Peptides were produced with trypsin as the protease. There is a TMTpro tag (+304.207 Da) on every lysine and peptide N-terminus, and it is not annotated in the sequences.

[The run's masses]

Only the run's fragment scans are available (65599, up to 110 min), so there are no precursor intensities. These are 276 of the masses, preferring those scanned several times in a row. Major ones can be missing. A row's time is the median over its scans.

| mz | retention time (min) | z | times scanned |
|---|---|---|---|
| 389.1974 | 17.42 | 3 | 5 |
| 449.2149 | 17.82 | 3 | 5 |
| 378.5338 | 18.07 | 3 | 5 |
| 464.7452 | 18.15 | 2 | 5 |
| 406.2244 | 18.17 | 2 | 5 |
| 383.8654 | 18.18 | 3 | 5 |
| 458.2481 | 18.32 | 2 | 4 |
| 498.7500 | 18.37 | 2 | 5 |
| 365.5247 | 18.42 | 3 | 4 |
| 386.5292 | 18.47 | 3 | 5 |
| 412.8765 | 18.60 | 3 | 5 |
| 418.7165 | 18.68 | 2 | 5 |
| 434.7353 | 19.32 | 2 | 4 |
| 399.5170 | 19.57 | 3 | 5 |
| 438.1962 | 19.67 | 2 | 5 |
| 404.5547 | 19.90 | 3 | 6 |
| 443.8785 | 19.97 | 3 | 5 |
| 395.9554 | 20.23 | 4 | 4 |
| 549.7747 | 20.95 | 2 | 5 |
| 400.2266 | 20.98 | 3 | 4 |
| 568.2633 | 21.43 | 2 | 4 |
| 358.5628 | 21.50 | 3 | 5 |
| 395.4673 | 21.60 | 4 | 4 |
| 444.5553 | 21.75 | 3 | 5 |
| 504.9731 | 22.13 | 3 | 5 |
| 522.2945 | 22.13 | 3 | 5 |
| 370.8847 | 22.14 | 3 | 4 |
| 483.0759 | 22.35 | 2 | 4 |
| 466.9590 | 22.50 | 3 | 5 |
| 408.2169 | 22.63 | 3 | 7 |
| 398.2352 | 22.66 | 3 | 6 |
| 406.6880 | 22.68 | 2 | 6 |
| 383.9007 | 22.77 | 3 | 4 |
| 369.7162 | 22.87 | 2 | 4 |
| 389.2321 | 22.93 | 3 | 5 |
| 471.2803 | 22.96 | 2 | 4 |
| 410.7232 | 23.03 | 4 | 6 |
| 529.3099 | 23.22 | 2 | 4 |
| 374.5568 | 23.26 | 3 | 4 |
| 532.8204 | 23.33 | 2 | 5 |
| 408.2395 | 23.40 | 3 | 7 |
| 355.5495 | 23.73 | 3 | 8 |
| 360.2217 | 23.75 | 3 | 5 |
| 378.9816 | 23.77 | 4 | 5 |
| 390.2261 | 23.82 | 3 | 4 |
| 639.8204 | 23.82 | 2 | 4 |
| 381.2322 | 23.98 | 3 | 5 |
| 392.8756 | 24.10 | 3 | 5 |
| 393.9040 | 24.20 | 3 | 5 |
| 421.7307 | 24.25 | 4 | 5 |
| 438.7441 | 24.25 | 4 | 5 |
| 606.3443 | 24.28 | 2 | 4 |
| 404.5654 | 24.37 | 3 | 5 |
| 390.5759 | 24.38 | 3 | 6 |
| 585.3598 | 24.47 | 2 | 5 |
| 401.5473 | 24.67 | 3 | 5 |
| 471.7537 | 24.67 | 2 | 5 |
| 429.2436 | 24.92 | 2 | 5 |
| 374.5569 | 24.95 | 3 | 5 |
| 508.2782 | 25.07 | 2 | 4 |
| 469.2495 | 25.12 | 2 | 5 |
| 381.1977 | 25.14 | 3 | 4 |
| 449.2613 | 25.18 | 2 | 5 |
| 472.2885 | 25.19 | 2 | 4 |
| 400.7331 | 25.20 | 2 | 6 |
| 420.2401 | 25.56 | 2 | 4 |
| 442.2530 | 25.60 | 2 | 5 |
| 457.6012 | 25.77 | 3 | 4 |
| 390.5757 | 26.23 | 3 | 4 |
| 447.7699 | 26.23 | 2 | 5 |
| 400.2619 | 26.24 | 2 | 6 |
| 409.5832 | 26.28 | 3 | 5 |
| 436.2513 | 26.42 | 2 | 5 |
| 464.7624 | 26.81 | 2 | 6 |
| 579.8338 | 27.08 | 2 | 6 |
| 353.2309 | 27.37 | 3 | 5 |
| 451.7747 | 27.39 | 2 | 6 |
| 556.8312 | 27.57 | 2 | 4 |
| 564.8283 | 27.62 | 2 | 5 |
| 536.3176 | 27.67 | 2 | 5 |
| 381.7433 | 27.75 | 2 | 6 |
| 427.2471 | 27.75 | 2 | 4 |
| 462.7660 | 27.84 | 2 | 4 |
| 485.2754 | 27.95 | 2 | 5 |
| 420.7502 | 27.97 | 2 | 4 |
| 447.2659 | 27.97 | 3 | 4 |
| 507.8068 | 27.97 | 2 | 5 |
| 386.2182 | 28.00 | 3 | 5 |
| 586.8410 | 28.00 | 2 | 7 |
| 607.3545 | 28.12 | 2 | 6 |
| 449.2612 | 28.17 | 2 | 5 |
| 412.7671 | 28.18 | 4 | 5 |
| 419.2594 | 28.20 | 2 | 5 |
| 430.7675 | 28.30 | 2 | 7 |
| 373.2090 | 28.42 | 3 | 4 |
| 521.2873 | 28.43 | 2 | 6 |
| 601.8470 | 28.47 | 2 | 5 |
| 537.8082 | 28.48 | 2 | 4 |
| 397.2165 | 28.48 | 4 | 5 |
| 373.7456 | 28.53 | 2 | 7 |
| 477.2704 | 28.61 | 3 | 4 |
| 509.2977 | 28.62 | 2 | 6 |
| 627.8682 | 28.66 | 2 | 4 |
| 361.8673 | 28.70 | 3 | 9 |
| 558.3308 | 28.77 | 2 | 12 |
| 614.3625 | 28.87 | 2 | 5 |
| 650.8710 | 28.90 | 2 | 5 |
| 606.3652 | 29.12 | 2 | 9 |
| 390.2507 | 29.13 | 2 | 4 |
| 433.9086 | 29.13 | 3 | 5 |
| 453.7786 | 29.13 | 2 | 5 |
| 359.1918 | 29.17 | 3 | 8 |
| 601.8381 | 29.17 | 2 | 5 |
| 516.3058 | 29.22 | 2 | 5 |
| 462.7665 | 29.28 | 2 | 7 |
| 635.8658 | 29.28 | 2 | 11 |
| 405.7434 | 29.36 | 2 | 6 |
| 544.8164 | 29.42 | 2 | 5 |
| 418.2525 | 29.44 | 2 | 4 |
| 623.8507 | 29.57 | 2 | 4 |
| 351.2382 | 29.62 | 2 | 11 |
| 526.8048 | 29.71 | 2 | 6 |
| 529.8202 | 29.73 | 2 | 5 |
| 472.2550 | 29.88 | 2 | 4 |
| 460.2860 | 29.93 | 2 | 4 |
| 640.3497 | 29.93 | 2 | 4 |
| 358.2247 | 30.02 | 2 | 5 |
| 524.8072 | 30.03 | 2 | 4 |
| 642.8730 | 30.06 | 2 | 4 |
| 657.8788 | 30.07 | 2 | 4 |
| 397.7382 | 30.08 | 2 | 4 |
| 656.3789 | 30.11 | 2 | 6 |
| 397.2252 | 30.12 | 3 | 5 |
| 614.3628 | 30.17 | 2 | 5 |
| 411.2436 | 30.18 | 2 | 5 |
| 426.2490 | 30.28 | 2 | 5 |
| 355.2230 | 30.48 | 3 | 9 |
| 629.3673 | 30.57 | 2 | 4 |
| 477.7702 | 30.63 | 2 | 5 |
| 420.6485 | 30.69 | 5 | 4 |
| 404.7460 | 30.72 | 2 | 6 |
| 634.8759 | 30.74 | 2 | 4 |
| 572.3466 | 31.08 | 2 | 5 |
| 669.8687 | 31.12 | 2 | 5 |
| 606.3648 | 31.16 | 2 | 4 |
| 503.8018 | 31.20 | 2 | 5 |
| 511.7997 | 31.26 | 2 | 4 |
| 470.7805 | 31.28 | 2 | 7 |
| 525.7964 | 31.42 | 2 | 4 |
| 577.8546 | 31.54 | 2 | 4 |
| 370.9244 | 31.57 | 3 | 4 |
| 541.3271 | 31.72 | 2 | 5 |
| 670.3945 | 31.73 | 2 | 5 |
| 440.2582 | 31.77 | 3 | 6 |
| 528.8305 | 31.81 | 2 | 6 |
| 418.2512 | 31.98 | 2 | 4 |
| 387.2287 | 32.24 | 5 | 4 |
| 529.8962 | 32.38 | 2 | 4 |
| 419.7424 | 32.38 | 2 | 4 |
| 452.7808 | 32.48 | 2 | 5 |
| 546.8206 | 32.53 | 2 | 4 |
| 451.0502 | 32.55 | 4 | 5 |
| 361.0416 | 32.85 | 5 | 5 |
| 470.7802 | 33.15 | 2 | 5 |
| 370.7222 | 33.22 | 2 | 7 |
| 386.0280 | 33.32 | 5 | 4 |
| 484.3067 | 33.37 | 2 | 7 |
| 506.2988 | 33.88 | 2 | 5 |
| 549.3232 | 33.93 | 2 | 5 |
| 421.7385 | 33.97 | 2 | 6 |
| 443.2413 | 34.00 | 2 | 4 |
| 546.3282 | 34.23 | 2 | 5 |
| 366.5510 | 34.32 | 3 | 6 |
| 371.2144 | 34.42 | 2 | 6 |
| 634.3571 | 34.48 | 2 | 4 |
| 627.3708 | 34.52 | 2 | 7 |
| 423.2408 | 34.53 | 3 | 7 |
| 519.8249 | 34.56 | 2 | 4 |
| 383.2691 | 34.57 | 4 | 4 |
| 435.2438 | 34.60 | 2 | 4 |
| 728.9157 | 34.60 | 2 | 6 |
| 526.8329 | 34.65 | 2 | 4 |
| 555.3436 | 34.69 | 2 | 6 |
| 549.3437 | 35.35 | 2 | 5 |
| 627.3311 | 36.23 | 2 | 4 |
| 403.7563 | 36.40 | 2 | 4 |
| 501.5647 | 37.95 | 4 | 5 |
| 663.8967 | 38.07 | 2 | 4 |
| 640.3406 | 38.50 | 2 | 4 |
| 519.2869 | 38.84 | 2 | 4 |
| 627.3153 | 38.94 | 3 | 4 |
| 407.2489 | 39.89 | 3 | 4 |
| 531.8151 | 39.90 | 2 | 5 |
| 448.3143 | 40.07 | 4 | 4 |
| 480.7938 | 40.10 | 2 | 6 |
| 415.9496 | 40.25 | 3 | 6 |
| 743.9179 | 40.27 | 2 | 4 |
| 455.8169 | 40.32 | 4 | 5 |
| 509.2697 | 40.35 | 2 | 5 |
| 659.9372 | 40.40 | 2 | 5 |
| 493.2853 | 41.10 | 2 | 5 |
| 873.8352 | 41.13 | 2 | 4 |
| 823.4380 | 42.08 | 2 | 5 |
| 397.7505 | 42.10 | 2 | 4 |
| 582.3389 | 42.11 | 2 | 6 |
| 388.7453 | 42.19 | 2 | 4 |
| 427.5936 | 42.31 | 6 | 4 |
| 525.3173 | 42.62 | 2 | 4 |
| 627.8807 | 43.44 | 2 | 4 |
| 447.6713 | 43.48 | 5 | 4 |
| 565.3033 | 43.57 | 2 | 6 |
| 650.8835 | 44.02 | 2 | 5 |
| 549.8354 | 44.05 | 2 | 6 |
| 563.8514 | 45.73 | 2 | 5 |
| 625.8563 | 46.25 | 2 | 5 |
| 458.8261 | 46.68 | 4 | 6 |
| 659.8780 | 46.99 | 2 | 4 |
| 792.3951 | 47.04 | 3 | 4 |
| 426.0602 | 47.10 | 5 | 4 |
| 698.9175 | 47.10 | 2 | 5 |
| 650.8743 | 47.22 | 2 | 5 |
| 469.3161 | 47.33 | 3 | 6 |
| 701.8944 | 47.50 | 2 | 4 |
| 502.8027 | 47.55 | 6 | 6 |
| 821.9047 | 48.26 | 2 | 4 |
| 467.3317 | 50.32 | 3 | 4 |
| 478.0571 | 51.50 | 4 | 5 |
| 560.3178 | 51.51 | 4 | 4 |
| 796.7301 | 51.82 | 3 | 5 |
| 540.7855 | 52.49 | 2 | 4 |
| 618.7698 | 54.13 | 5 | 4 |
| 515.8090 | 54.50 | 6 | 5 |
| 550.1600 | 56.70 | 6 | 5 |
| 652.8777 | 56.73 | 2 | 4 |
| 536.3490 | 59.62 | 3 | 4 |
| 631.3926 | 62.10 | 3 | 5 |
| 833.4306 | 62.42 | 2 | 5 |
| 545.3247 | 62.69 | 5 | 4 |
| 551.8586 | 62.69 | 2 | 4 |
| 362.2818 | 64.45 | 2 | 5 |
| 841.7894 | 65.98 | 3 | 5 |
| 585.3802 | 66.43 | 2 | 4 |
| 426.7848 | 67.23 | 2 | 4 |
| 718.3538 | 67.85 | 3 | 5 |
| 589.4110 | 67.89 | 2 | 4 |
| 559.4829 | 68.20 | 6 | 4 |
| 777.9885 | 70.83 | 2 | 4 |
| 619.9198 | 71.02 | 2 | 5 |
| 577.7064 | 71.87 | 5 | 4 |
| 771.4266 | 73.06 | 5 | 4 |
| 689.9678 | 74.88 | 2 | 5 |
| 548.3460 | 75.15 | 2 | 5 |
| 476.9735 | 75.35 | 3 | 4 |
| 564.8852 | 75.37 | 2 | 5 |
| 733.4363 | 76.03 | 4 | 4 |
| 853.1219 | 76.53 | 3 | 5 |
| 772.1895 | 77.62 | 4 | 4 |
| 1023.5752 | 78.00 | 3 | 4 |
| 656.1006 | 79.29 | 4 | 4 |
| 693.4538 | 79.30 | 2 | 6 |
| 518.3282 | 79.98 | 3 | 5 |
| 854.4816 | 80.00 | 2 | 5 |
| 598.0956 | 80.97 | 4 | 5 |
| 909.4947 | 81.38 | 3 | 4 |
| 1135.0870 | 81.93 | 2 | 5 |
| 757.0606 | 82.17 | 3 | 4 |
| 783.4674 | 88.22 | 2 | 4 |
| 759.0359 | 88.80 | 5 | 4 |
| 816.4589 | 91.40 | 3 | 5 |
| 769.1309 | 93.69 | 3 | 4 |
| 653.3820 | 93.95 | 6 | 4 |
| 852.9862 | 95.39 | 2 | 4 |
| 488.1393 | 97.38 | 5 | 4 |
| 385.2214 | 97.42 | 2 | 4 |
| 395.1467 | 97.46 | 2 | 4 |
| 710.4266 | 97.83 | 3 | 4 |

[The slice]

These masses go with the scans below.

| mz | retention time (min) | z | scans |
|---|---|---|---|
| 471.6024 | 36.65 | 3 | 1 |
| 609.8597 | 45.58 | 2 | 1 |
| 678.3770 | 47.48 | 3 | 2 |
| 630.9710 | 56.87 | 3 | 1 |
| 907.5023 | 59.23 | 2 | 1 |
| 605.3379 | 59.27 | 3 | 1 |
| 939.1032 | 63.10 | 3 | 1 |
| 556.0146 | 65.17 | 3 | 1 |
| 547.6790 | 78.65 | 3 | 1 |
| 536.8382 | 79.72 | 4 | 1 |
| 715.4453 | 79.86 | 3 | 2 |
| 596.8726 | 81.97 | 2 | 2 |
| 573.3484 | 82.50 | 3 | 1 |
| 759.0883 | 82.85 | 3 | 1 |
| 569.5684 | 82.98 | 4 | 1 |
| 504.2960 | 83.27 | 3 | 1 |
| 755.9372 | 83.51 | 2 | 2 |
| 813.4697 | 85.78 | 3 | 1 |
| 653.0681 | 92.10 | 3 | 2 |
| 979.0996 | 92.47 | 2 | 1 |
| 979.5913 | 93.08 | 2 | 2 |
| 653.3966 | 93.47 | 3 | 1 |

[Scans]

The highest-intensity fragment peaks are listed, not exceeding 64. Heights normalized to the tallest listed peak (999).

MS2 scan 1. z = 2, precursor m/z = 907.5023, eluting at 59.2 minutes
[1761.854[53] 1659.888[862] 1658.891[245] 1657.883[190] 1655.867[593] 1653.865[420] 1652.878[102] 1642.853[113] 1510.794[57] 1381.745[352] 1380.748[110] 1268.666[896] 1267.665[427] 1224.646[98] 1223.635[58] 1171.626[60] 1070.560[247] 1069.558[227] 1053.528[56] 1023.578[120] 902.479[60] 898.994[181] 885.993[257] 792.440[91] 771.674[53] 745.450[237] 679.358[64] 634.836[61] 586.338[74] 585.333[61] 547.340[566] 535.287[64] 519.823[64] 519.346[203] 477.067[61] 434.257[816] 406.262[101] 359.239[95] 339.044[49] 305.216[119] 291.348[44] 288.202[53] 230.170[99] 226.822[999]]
Assignments: 288.202 [y2], 359.239 [y3], 585.333 [y5], 1069.558 [y10], 535.287 [y10++], 1267.665 [y12], 1380.748 [y13], 434.257 [b1], 547.340 [b2], 745.450 [b4], 406.262 [a1], 519.346 [a2], 898.994 [parent-NH3++], 305.216 [cleaved tag], 1070.560 [y10 isotope]
Likeliest peptide: ELPTPASQTPEALR (90%)

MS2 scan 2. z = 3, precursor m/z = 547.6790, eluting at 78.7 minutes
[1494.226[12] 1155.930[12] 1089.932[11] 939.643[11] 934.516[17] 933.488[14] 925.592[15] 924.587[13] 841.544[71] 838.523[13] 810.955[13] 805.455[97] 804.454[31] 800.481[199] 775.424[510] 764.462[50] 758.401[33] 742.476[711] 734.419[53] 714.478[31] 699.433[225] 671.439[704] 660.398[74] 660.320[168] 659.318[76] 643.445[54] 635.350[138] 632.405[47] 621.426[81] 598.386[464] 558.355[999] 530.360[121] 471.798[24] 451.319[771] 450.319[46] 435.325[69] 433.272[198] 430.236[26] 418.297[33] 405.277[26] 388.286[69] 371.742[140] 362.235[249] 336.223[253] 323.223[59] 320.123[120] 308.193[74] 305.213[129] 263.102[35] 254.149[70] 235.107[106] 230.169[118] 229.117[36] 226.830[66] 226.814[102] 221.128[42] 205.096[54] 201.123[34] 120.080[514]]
Assignments: 451.319 [y1], 598.386 [y2], 699.433 [y3], 800.481 [y4], 362.235 [b1], 558.355 [b3], 671.439 [b4], 742.476 [b5], 841.544 [b6], 924.587 [b7-H2O], 530.360 [a3], 643.445 [a4], 714.478 [a5], 201.123 [internal-VT], 120.080 [F immonium], 305.213 [cleaved tag]
Likeliest peptide: GPVLAVTTFK (99%)

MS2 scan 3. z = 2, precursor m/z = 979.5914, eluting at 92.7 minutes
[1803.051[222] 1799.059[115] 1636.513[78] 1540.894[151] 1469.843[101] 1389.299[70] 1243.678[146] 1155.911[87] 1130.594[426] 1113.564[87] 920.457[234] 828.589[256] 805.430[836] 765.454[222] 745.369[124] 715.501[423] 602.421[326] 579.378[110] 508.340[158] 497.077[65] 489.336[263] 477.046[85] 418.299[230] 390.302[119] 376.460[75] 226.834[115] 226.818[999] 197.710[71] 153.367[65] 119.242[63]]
Assignments: 805.430 [y8], 920.457 [y9], 1130.594 [y11], 1243.678 [y12], 1469.843 [y14], 1540.894 [y15], 418.299 [b1], 489.336 [b2], 602.421 [b3], 715.501 [b4], 828.589 [b5], 1113.564 [y11-NH3], 390.302 [a1]
Likeliest peptide: IALLLPLN[Deamidated]GQAAVFGR (90%)

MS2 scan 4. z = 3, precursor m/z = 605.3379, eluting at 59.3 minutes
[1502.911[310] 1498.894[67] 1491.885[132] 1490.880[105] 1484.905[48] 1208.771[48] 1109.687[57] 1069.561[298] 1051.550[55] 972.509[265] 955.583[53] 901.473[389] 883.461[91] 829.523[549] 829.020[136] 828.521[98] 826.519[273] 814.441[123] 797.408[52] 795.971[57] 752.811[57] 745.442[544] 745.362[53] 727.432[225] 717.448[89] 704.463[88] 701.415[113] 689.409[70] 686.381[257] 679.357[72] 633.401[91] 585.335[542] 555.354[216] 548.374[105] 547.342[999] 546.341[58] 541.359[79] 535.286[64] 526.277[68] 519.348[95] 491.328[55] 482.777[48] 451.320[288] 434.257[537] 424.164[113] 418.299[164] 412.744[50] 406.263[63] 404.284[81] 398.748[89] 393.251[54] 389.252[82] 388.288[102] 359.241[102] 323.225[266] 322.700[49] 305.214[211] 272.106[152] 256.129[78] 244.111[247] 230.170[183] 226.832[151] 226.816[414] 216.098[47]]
The same neutral mass as scan 1, in a different charge state and at about the same time. Shared peaks include that scan's b1, b2, b4, y3, y5, y10 and y10++.
Assignments: 359.241 [y3], 585.335 [y5], 686.381 [y6], 814.441 [y7], 901.473 [y8], 972.509 [y9], 1069.561 [y10], 535.286 [y10++], 434.257 [b1], 547.342 [b2], 745.442 [b4], 797.408 [y7-NH3], 883.461 [y8-H2O], 1051.550 [y10-H2O], 526.277 [y10-H2O++], 727.432 [b4-H2O], 406.263 [a1], 519.348 [a2], 717.448 [a4], 216.098 [internal-SQ], 256.129 [internal-PAS], 305.214 [cleaved tag]
Likeliest peptide: ELPTPASQTPEALR (99%)

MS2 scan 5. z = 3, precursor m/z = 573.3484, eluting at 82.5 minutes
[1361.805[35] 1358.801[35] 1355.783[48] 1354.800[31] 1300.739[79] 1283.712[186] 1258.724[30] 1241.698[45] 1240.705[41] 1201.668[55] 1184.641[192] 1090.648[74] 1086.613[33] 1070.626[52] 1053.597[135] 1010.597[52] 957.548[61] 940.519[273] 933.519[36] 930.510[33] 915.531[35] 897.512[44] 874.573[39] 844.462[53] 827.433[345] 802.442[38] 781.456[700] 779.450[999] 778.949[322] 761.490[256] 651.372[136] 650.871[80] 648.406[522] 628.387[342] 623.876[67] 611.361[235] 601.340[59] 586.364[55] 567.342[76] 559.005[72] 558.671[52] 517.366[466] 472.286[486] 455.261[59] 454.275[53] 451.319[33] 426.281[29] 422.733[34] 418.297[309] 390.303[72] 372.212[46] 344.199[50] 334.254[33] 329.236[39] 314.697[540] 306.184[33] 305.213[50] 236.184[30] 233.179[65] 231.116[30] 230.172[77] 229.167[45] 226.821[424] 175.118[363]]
Assignments: 175.118 [y1], 472.286 [y4], 628.387 [y5], 314.697 [y5++], 372.212 [y6++], 844.462 [y7], 422.733 [y7++], 957.548 [y8], 1070.626 [y9], 1201.668 [y10], 601.340 [y10++], 1300.739 [y11], 650.871 [y11++], 418.297 [b1], 517.366 [b2], 648.406 [b3], 761.490 [b4], 874.573 [b5], 1090.648 [b7], 623.876 [b8++], 454.275 [y4-H2O], 455.261 [y4-NH3], 611.361 [y5-NH3], 306.184 [y5-NH3++], 827.433 [y7-NH3], 940.519 [y8-NH3], 1053.597 [y9-NH3], 1184.641 [y10-NH3], 1283.712 [y11-NH3], 390.303 [a1], 567.342 [parent-H2O+++], 231.116 [internal-VM], 344.199 [internal-VML], 305.213 [cleaved tag]
Likeliest peptide: IVMLLTDRPSIR (99%)

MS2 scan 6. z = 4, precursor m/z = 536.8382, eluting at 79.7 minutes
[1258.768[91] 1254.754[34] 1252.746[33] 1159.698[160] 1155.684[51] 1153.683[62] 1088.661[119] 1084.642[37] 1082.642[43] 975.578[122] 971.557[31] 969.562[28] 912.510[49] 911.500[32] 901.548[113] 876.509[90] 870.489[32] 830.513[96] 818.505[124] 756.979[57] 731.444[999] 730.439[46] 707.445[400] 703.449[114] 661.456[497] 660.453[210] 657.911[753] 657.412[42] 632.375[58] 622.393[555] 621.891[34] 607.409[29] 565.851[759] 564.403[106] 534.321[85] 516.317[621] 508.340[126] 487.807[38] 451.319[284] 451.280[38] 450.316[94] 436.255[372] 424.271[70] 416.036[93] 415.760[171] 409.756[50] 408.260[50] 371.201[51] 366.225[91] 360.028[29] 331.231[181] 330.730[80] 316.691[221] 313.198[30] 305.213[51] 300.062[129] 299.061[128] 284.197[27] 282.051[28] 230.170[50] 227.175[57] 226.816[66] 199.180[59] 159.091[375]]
Assignments: 451.319 [y1], 508.340 [y2], 607.409 [y3], 818.505 [y5], 409.756 [y5++], 487.807 [y6++], 516.317 [y7++], 565.851 [y8++], 622.393 [y9++], 657.911 [y10++], 707.445 [y11++], 756.979 [y12++], 436.255 [b1], 632.375 [b3], 731.444 [b4], 830.513 [b5], 901.548 [b6], 408.260 [a1], 703.449 [a4], 284.197 [internal-VAL], 313.198 [internal-VGR], 305.213 [cleaved tag]
Likeliest peptide: MVPVVALVGRPNVGK (99%)

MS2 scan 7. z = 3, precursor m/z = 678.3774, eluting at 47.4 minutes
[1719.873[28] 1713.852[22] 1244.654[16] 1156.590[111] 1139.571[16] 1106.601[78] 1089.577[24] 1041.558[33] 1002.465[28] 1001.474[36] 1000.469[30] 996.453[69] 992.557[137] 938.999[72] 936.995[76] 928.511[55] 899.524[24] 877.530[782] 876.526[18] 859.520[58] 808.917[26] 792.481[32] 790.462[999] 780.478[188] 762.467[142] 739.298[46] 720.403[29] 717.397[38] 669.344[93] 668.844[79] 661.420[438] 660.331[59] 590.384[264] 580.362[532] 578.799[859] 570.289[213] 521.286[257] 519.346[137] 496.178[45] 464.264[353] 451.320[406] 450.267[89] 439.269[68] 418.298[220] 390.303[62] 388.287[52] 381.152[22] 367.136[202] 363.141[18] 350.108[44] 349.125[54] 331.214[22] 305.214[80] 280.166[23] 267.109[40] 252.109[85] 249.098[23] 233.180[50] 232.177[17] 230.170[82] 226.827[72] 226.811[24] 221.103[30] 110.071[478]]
Assignments: 451.320 [y1], 580.362 [y2], 780.478 [y4], 877.530 [y5], 439.269 [y5++], 992.557 [y6], 1106.601 [y7], 418.298 [b1], 519.346 [b2], 590.384 [b3], 661.420 [b4], 790.462 [b5], 464.264 [b6++], 1041.558 [b7], 521.286 [b7++], 1156.590 [b8], 578.799 [b8++], 331.214 [y3-H2O++], 762.467 [y4-H2O], 859.520 [y5-H2O], 1089.577 [y7-NH3], 1139.571 [b8-NH3], 570.289 [b8-NH3++], 668.844 [b10-H2O++], 390.303 [a1], 249.098 [internal-EH-H2O], 252.109 [internal-HN], 267.109 [internal-EH], 363.141 [internal-EHN-H2O], 367.136 [internal-HND], 381.152 [internal-EHN], 496.178 [internal-EHND], 110.071 [H immonium], 305.214 [cleaved tag], 669.344 [b10-H2O++ isotope]
Likeliest peptide: ITAAEHNDPTVEK (99%)

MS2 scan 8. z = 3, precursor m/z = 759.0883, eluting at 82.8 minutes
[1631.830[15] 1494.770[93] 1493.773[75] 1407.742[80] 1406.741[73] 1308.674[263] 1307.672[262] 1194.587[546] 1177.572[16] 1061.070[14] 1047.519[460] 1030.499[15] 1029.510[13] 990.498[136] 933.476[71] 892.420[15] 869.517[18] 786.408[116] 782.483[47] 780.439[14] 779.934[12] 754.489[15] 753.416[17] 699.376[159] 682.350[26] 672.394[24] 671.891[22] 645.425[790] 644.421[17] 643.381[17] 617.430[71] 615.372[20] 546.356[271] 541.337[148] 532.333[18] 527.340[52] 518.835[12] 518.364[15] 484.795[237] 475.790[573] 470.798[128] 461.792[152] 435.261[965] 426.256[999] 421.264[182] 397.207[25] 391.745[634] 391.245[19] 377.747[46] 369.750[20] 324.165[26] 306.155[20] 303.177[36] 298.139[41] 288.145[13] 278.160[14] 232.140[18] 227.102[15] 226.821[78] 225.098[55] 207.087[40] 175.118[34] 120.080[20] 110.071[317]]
Assignments: 175.118 [y1], 232.140 [y2], 303.177 [y3], 699.376 [y7], 786.408 [y8], 933.476 [y9], 990.498 [y10], 1047.519 [y11], 1194.587 [y12], 1307.672 [y13], 1406.741 [y14], 1493.773 [y15], 546.356 [b3], 645.425 [b4], 782.483 [b5], 391.745 [b5++], 869.517 [b6], 435.261 [b6++], 484.795 [b7++], 541.337 [b8++], 643.381 [b10++], 671.891 [b11++], 682.350 [y7-NH3], 1029.510 [y11-H2O], 1030.499 [y11-NH3], 1177.572 [y12-NH3], 426.256 [b6-H2O++], 475.790 [b7-H2O++], 532.333 [b8-H2O++], 779.934 [b13-H2O++], 518.364 [a3], 617.430 [a4], 754.489 [a5], 753.416 [parent-NH3+++], 207.087 [internal-HS-H2O], 225.098 [internal-HS], 227.102 [internal-PE], 298.139 [internal-PEA], 306.155 [internal-VHS-H2O], 324.165 [internal-VHS], 397.207 [internal-PEAV], 110.071 [H immonium], 120.080 [F immonium], 672.394 [b11++ isotope], 780.439 [b13-H2O++ isotope], 1308.674 [y13 isotope], 1407.742 [y14 isotope], 1494.770 [y15 isotope]
Likeliest peptide: IGAVHSVIFGGFSPEAVAGR (99%)

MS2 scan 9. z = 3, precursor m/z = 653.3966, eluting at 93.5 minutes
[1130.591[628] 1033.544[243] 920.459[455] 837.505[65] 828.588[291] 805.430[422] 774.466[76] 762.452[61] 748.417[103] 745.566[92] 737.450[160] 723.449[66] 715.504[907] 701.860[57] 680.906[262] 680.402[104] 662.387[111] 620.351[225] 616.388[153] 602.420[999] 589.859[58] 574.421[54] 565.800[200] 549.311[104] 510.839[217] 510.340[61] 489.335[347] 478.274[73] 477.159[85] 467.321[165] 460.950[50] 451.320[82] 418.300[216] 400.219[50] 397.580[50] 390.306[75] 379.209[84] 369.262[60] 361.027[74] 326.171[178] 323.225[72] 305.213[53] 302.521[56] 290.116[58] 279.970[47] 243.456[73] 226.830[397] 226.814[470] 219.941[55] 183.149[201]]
Same neutral mass as scan 3, at another charge. The peaks in common include that scan's b1, b2, b3, b4, b5, y8, y9 and y11.
Assignments: 379.209 [y3], 478.274 [y4], 549.311 [y5], 620.351 [y6], 748.417 [y7], 805.430 [y8], 920.459 [y9], 1033.544 [y10], 1130.591 [y11], 565.800 [y11++], 418.300 [b1], 489.335 [b2], 602.420 [b3], 715.504 [b4], 828.588 [b5], 390.306 [a1], 574.421 [a3], 326.171 [internal-PLN[Deamidated]], 305.213 [cleaved tag]
Likeliest peptide: IALLLPLN[Deamidated]GQAAVFGR (99%)

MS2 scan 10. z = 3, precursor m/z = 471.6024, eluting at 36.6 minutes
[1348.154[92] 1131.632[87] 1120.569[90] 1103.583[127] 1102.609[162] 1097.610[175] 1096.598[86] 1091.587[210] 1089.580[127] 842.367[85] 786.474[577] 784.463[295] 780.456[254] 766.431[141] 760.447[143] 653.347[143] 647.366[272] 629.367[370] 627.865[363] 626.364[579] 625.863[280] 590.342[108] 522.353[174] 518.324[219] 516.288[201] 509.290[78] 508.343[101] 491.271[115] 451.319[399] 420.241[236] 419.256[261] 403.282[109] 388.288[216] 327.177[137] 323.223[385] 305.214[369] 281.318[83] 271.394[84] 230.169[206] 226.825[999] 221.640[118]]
Assignments: 516.288 [y4], 653.347 [y5], 327.177 [y5++], 766.431 [y6], 419.256 [b1], 518.324 [b2], 647.366 [b3], 760.447 [b4], 305.214 [cleaved tag]
Likeliest peptide: NVELHNVQR (98%)

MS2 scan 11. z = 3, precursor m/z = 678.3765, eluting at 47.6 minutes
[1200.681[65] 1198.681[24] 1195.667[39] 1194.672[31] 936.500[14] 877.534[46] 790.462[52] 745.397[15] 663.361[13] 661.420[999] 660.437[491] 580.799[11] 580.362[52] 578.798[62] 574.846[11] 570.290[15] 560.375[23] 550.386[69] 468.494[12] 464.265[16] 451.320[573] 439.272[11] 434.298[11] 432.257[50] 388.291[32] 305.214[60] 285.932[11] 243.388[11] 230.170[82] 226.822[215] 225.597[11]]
Same precursor as scan 7 and at about the same time. The peaks in common include that scan's b4, b5, b6++, b8++, y1, y2, y5 and y5++.
Assignments: 451.320 [y1], 580.362 [y2], 877.534 [y5], 439.272 [y5++], 661.420 [b4], 790.462 [b5], 464.265 [b6++], 578.798 [b8++], 434.298 [y1-NH3], 570.290 [b8-NH3++], 305.214 [cleaved tag]
Likeliest peptide: ITAAEHNDPTVEK (99%)

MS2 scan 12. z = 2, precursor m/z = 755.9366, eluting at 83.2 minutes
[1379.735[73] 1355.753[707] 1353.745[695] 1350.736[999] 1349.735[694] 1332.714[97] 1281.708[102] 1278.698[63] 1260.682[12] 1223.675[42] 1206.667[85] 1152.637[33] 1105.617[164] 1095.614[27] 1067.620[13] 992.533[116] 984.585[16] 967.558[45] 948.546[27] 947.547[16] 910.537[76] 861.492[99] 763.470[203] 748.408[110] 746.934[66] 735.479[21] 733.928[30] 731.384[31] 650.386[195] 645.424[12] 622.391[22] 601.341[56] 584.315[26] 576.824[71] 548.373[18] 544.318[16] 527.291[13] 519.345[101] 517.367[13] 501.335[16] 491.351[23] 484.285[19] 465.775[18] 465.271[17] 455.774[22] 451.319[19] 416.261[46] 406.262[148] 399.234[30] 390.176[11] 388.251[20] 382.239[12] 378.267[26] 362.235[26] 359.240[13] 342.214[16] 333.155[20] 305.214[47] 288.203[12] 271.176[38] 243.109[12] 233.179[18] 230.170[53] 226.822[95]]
Assignments: 288.203 [y2], 359.240 [y3], 416.261 [y4], 544.318 [y5], 601.341 [y6], 748.408 [y7], 861.492 [y8], 992.533 [y9], 1105.617 [y10], 406.262 [b1], 519.345 [b2], 650.386 [b3], 763.470 [b4], 910.537 [b5], 967.558 [b6], 1095.614 [b7], 1152.637 [b8], 1223.675 [b9], 271.176 [y2-NH3], 342.214 [y3-NH3], 399.234 [y4-NH3], 527.291 [y5-NH3], 584.315 [y6-NH3], 731.384 [y7-NH3], 501.335 [b2-H2O], 378.267 [a1], 491.351 [a2], 622.391 [a3], 735.479 [a4], 1067.620 [a7], 746.934 [parent-H2O++], 243.109 [internal-GQG], 333.155 [internal-FGQ], 390.176 [internal-FGQG], 305.214 [cleaved tag]
Likeliest peptide: TLMIFGQGALR (99%)

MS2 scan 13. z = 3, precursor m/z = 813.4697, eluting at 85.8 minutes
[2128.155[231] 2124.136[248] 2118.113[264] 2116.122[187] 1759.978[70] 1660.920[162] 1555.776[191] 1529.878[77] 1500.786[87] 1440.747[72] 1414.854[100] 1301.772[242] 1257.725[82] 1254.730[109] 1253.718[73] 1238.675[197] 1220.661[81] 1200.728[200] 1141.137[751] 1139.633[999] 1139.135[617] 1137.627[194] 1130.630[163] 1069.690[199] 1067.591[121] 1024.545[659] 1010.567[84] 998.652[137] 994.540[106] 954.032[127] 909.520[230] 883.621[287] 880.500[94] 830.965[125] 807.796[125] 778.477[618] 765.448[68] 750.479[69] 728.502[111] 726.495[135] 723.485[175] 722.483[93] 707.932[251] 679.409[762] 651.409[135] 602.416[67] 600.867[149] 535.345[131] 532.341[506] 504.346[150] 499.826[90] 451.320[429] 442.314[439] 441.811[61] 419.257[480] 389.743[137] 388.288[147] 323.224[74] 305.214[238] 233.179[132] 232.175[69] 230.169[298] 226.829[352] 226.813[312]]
Assignments: 451.320 [y1], 883.621 [y2], 442.314 [y2++], 998.652 [y3], 499.826 [y3++], 1069.690 [y4], 535.345 [y4++], 1200.728 [y5], 600.867 [y5++], 1301.772 [y6], 1414.854 [y7], 707.932 [y7++], 1529.878 [y8], 765.448 [y8++], 1660.920 [y9], 830.965 [y9++], 1759.978 [y10], 880.500 [y10++], 954.032 [y11++], 1010.567 [y12++], 419.257 [b1], 532.341 [b2], 679.409 [b3], 778.477 [b4], 909.520 [b5], 1024.545 [b6], 1137.627 [b7], 1238.675 [b8], 1440.747 [b10], 1555.776 [b11], 994.540 [b12++], 1220.661 [b8-H2O], 504.346 [a2], 651.409 [a3], 750.479 [a4], 807.796 [parent-NH3+++], 305.214 [cleaved tag]
Likeliest peptide: NLFVMDLTMADKK (99%)

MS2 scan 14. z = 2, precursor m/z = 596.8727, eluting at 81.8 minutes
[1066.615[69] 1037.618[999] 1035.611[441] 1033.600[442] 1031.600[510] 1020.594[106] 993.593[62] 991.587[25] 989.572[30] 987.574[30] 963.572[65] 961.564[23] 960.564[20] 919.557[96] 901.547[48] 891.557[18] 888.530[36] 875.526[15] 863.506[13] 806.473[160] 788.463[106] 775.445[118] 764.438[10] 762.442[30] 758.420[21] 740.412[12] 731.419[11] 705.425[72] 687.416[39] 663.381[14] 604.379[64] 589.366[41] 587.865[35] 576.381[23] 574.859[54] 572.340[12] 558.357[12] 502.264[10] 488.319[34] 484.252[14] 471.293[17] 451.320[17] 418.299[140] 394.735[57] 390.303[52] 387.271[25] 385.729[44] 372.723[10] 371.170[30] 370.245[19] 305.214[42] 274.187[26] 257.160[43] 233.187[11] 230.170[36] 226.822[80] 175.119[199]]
Assignments: 175.119 [y1], 274.187 [y2], 387.271 [y3], 488.319 [y4], 589.366 [y5], 775.445 [y6], 418.299 [b1], 604.379 [b2], 705.425 [b3], 806.473 [b4], 919.557 [b5], 257.160 [y2-NH3], 370.245 [y3-NH3], 471.293 [y4-NH3], 572.340 [y5-NH3], 758.420 [y6-NH3], 687.416 [b3-H2O], 788.463 [b4-H2O], 901.547 [b5-H2O], 390.303 [a1], 576.381 [a2], 891.557 [a5], 587.865 [parent-H2O++], 502.264 [internal-WTTL], 305.214 [cleaved tag]
Likeliest peptide: LWTTLVR (99%)

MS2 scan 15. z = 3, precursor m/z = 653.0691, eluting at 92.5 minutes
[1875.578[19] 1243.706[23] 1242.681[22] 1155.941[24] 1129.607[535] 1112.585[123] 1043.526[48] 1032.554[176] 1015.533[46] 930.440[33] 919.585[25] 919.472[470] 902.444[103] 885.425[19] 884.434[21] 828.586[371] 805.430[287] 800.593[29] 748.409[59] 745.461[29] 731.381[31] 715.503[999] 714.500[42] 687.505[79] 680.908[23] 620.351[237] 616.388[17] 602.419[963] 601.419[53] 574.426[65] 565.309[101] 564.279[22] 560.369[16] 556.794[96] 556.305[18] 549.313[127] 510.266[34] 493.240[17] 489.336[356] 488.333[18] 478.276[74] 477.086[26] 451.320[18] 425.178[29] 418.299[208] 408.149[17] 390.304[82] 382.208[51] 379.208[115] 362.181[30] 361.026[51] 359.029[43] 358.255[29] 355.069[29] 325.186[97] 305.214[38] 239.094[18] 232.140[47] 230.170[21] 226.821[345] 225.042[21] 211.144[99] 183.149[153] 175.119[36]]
Compared with scan 9, the neutral mass is about 0.98 Da lighter. Shared peaks include scan 9's b4, b5, y3, y4, y5, y6, y7 and y8. Moved by the same mass, divided by the ion's charge: that scan's y9 to 919.472, y10 to 1032.554, y11 to 1129.607, y11++ to 565.309.
Assignments: 175.119 [y1], 232.140 [y2], 379.208 [y3], 478.276 [y4], 549.313 [y5], 620.351 [y6], 748.409 [y7], 805.430 [y8], 919.472 [y9], 1032.554 [y10], 1129.607 [y11], 565.309 [y11++], 418.299 [b1], 489.336 [b2], 602.419 [b3], 715.503 [b4], 828.586 [b5], 362.181 [y3-NH3], 731.381 [y7-NH3], 902.444 [y9-NH3], 1015.533 [y10-NH3], 1112.585 [y11-NH3], 556.794 [y11-NH3++], 390.304 [a1], 574.426 [a3], 687.505 [a4], 800.593 [a5], 183.149 [internal-LP-CO], 211.144 [internal-LP], 325.186 [internal-PLN], 382.208 [internal-PLNG], 510.266 [internal-PLNGQ], 305.214 [cleaved tag]
Likeliest peptide: IALLLPLNGQAAVFGR (99%)

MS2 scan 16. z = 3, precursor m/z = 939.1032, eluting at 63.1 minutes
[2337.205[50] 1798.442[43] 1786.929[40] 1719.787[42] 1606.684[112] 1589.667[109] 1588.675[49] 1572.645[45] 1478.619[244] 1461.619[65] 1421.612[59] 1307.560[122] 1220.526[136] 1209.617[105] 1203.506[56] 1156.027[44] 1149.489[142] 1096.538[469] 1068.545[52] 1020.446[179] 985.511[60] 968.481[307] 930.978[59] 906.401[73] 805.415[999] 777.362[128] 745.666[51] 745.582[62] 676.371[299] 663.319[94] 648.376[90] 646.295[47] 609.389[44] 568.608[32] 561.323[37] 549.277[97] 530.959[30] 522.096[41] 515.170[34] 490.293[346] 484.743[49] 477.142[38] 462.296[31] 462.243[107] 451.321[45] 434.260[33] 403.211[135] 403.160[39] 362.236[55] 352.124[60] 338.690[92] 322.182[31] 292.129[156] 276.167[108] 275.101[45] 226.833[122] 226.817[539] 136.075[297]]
Assignments: 276.167 [y2], 462.243 [y3], 549.277 [y4], 663.319 [y5], 777.362 [y6], 906.401 [y7], 1020.446 [y8], 1149.489 [y9], 1220.526 [y10], 1307.560 [y11], 1421.612 [y12], 1478.619 [y13], 1606.684 [y14], 362.236 [b1], 490.293 [b2], 676.371 [b3], 805.415 [b4], 968.481 [b5], 1096.538 [b6], 1209.617 [b7], 646.295 [y5-NH3], 1203.506 [y10-NH3], 1588.675 [y14-H2O], 1589.667 [y14-NH3], 462.296 [a2], 648.376 [a3], 1068.545 [a6], 292.129 [internal-YQ], 136.075 [Y immonium]
Likeliest peptide: GQWEYQIQGNSAENENNSWTR (99%)

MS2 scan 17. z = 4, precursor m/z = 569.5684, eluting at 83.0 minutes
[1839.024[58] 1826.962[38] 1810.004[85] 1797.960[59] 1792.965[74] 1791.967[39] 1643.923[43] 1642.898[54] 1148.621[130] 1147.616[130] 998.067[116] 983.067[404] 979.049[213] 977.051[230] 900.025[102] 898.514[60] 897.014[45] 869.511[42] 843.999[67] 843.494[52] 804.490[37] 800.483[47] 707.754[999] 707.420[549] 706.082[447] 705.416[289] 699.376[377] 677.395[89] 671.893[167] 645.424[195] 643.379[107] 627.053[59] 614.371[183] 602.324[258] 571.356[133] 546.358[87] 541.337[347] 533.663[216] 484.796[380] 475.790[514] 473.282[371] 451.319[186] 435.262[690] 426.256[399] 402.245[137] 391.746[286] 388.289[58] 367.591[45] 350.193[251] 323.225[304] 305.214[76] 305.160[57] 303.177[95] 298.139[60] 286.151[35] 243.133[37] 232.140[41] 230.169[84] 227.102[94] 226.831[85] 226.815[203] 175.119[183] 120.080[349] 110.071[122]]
Same neutral mass as scan 8, in a different charge state and at about the same time. Recurring here: scan 8's b7++, b8++, b10++, b11++, y1, y2, y3 and y7.
Assignments: 175.119 [y1], 232.140 [y2], 303.177 [y3], 402.245 [y4], 473.282 [y5], 602.324 [y6], 699.376 [y7], 350.193 [y7++], 546.358 [b3], 645.424 [b4], 391.746 [b5++], 869.511 [b6], 435.262 [b6++], 484.796 [b7++], 541.337 [b8++], 643.379 [b10++], 671.893 [b11++], 286.151 [y3-NH3], 426.256 [b6-H2O++], 475.790 [b7-H2O++], 227.102 [internal-PE], 298.139 [internal-PEA], 110.071 [H immonium], 120.080 [F immonium], 305.214 [cleaved tag]
Likeliest peptide: IGAVHSVIFGGFSPEAVAGR (99%)

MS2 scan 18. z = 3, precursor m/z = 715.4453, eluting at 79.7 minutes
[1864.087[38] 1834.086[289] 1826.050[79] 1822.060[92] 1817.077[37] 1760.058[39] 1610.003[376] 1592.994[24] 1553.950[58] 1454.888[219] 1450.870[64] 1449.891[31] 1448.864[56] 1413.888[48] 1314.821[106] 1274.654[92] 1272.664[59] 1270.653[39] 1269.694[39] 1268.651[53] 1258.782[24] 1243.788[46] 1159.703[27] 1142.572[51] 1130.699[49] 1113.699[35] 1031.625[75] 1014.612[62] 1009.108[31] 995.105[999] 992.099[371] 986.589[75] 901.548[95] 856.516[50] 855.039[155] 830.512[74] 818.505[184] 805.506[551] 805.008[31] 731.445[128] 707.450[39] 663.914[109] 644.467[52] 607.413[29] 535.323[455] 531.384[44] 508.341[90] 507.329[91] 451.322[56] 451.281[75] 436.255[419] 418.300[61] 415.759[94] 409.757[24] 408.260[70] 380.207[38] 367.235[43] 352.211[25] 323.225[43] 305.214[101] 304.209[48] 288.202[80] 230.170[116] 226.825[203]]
Same neutral mass as scan 6, in a different charge state and at about the same time. The peaks in common include scan 6's b5, b6, y1, y2, y3, y5, y5++ and y11++.
Assignments: 451.322 [y1], 508.341 [y2], 607.413 [y3], 304.209 [y3++], 818.505 [y5], 409.757 [y5++], 1031.625 [y7], 1130.699 [y8], 1243.788 [y9], 1314.821 [y10], 1413.888 [y11], 707.450 [y11++], 1610.003 [y13], 805.506 [y13++], 855.039 [y14++], 436.255 [b1], 535.323 [b2], 731.445 [b4], 830.512 [b5], 901.548 [b6], 1113.699 [b8], 663.914 [b10++], 1014.612 [y7-NH3], 1592.994 [y13-NH3], 408.260 [a1], 507.329 [a2], 367.235 [internal-PVVA], 305.214 [cleaved tag]
Likeliest peptide: MVPVVALVGRPNVGK (99%)

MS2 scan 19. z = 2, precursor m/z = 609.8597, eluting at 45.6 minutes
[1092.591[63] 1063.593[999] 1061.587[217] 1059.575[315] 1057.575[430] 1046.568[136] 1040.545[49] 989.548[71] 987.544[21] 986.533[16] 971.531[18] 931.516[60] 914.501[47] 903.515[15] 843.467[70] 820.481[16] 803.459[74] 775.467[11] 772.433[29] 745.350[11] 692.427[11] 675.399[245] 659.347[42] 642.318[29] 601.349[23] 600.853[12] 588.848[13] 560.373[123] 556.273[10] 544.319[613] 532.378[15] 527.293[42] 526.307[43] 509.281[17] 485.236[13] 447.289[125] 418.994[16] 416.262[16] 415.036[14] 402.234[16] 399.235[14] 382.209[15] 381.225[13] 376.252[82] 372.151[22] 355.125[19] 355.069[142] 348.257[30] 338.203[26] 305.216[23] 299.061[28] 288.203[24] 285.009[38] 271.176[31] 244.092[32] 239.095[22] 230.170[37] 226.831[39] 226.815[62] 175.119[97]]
Assignments: 175.119 [y1], 288.203 [y2], 416.262 [y3], 544.319 [y4], 659.347 [y5], 772.433 [y6], 843.467 [y7], 376.252 [b1], 447.289 [b2], 560.373 [b3], 675.399 [b4], 803.459 [b5], 931.516 [b6], 271.176 [y2-NH3], 399.235 [y3-NH3], 526.307 [y4-H2O], 527.293 [y4-NH3], 642.318 [y5-NH3], 348.257 [a1], 532.378 [a3], 775.467 [a5], 600.853 [parent-H2O++], 601.349 [parent-NH3++], 372.151 [internal-DQQ], 485.236 [internal-IDQQ], 305.216 [cleaved tag]
Likeliest peptide: AAIDQQLR (99%)

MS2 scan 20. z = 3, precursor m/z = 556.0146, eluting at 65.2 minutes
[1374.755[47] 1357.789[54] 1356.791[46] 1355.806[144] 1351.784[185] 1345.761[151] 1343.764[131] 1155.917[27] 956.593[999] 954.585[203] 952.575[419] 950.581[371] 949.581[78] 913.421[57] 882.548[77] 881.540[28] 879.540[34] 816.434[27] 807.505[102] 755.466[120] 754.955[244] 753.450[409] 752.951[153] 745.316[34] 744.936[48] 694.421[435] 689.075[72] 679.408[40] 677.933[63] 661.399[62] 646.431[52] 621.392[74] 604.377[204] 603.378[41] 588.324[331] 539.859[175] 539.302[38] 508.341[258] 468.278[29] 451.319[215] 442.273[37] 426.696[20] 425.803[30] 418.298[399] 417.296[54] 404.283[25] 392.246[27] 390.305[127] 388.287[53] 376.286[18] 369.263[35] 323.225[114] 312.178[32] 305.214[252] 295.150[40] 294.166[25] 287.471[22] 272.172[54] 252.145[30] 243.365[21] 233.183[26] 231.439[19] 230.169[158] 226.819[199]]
Assignments: 312.178 [y2], 588.324 [y4], 816.434 [y6], 369.263 [b1++], 425.803 [b2++], 539.859 [b4++], 621.392 [b5++], 677.933 [b6++], 294.166 [y2-H2O], 295.150 [y2-NH3], 305.214 [cleaved tag]
Likeliest peptide: KLLDYLHR (90%)

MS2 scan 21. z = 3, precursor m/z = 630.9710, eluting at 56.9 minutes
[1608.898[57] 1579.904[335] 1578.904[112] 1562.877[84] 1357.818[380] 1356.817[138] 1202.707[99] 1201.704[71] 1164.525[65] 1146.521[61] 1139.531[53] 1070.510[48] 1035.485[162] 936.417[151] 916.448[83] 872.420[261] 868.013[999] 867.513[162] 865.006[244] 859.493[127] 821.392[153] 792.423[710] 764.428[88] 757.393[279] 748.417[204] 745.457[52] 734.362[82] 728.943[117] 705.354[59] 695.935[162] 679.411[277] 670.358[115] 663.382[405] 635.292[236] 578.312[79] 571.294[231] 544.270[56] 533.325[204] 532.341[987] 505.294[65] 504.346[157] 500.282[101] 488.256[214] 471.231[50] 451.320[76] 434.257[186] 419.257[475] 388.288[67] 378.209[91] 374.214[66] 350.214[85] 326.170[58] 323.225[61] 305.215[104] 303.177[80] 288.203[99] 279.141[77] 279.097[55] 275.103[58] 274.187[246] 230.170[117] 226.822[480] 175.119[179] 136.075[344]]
Assignments: 175.119 [y1], 303.177 [y2], 374.214 [y3], 488.256 [y4], 635.292 [y5], 734.362 [y6], 821.392 [y7], 936.417 [y8], 419.257 [b1], 532.341 [b2], 663.382 [b3], 792.423 [b4], 1070.510 [b6], 471.231 [y4-NH3], 571.294 [y5-CH4SO], 670.358 [y6-CH4SO], 757.393 [y7-CH4SO], 872.420 [y8-CH4SO], 1035.485 [y9-CH4SO], 1164.525 [y10-CH4SO], 1139.531 [b7-H2O], 504.346 [a2], 764.428 [a4], 136.075 [Y immonium], 305.215 [cleaved tag]
Likeliest peptide: NLMEYDSVM[Oxidation]NAQR (99%)

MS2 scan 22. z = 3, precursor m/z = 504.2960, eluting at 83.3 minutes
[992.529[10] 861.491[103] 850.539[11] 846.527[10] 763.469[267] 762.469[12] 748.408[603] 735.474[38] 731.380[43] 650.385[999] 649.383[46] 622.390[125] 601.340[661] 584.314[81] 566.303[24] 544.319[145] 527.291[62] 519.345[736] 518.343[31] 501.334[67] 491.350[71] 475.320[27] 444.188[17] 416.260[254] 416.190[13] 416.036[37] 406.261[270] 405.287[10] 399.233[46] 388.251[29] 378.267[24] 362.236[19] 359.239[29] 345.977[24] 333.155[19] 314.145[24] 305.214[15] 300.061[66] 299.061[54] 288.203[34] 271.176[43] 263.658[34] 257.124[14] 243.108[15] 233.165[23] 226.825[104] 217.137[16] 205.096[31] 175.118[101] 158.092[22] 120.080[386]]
The same neutral mass as scan 12, at another charge and at about the same time. Shared peaks include scan 12's y2, y3, y4, y5, y6, y7, y8 and y9.
Assignments: 175.118 [y1], 288.203 [y2], 359.239 [y3], 416.260 [y4], 544.319 [y5], 601.340 [y6], 748.408 [y7], 861.491 [y8], 992.529 [y9], 406.261 [b1], 519.345 [b2], 650.385 [b3], 763.469 [b4], 158.092 [y1-NH3], 271.176 [y2-NH3], 399.233 [y4-NH3], 527.291 [y5-NH3], 584.314 [y6-NH3], 731.380 [y7-NH3], 501.334 [b2-H2O], 378.267 [a1], 491.350 [a2], 622.390 [a3], 735.474 [a4], 205.096 [internal-FG], 243.108 [internal-GQG], 257.124 [internal-QGA], 314.145 [internal-GQGA], 333.155 [internal-FGQ], 120.080 [F immonium], 305.214 [cleaved tag]
Likeliest peptide: TLMIFGQGALR (99%)

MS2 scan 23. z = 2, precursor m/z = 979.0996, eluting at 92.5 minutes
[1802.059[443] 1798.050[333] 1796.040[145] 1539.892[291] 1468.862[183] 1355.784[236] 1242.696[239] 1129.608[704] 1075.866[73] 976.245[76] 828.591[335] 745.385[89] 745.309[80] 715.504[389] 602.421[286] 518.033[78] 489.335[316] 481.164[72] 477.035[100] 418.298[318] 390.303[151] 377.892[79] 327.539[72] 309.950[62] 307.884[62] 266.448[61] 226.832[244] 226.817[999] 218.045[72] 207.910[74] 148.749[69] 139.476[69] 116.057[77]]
Same neutral mass as scan 15, at another charge and at about the same time. The peaks in common include scan 15's b1, b2, b3, b4, b5 and y11.
Assignments: 1129.608 [y11], 1242.696 [y12], 1355.784 [y13], 1468.862 [y14], 1539.892 [y15], 418.298 [b1], 489.335 [b2], 602.421 [b3], 715.504 [b4], 828.591 [b5], 390.303 [a1]
Likeliest peptide: IALLLPLNGQAAVFGR (90%)

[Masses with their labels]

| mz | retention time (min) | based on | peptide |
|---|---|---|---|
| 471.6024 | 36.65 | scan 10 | NVELHNVQR |
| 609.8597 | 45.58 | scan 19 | AAIDQQLR |
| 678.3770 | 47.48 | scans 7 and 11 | ITAAEHNDPTVEK |
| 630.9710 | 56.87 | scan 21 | NLMEYDSVM[Oxidation]NAQR |
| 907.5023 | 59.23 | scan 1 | ELPTPASQTPEALR |
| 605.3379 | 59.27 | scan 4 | ELPTPASQTPEALR |
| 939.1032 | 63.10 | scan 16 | GQWEYQIQGNSAENENNSWTR |
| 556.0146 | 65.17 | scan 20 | KLLDYLHR |
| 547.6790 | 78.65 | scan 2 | GPVLAVTTFK |
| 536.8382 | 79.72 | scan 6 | MVPVVALVGRPNVGK |
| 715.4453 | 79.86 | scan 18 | MVPVVALVGRPNVGK |
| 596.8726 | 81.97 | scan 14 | LWTTLVR |
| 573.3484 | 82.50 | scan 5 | IVMLLTDRPSIR |
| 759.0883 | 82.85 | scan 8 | IGAVHSVIFGGFSPEAVAGR |
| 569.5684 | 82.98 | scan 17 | IGAVHSVIFGGFSPEAVAGR |
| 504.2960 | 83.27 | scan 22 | TLMIFGQGALR |
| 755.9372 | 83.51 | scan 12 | TLMIFGQGALR |
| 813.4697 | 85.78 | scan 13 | NLFVMDLTMADKK |
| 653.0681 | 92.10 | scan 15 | IALLLPLNGQAAVFGR |
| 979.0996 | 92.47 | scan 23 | IALLLPLNGQAAVFGR |
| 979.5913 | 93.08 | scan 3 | IALLLPLN[Deamidated]GQAAVFGR |
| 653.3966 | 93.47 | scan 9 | IALLLPLN[Deamidated]GQAAVFGR |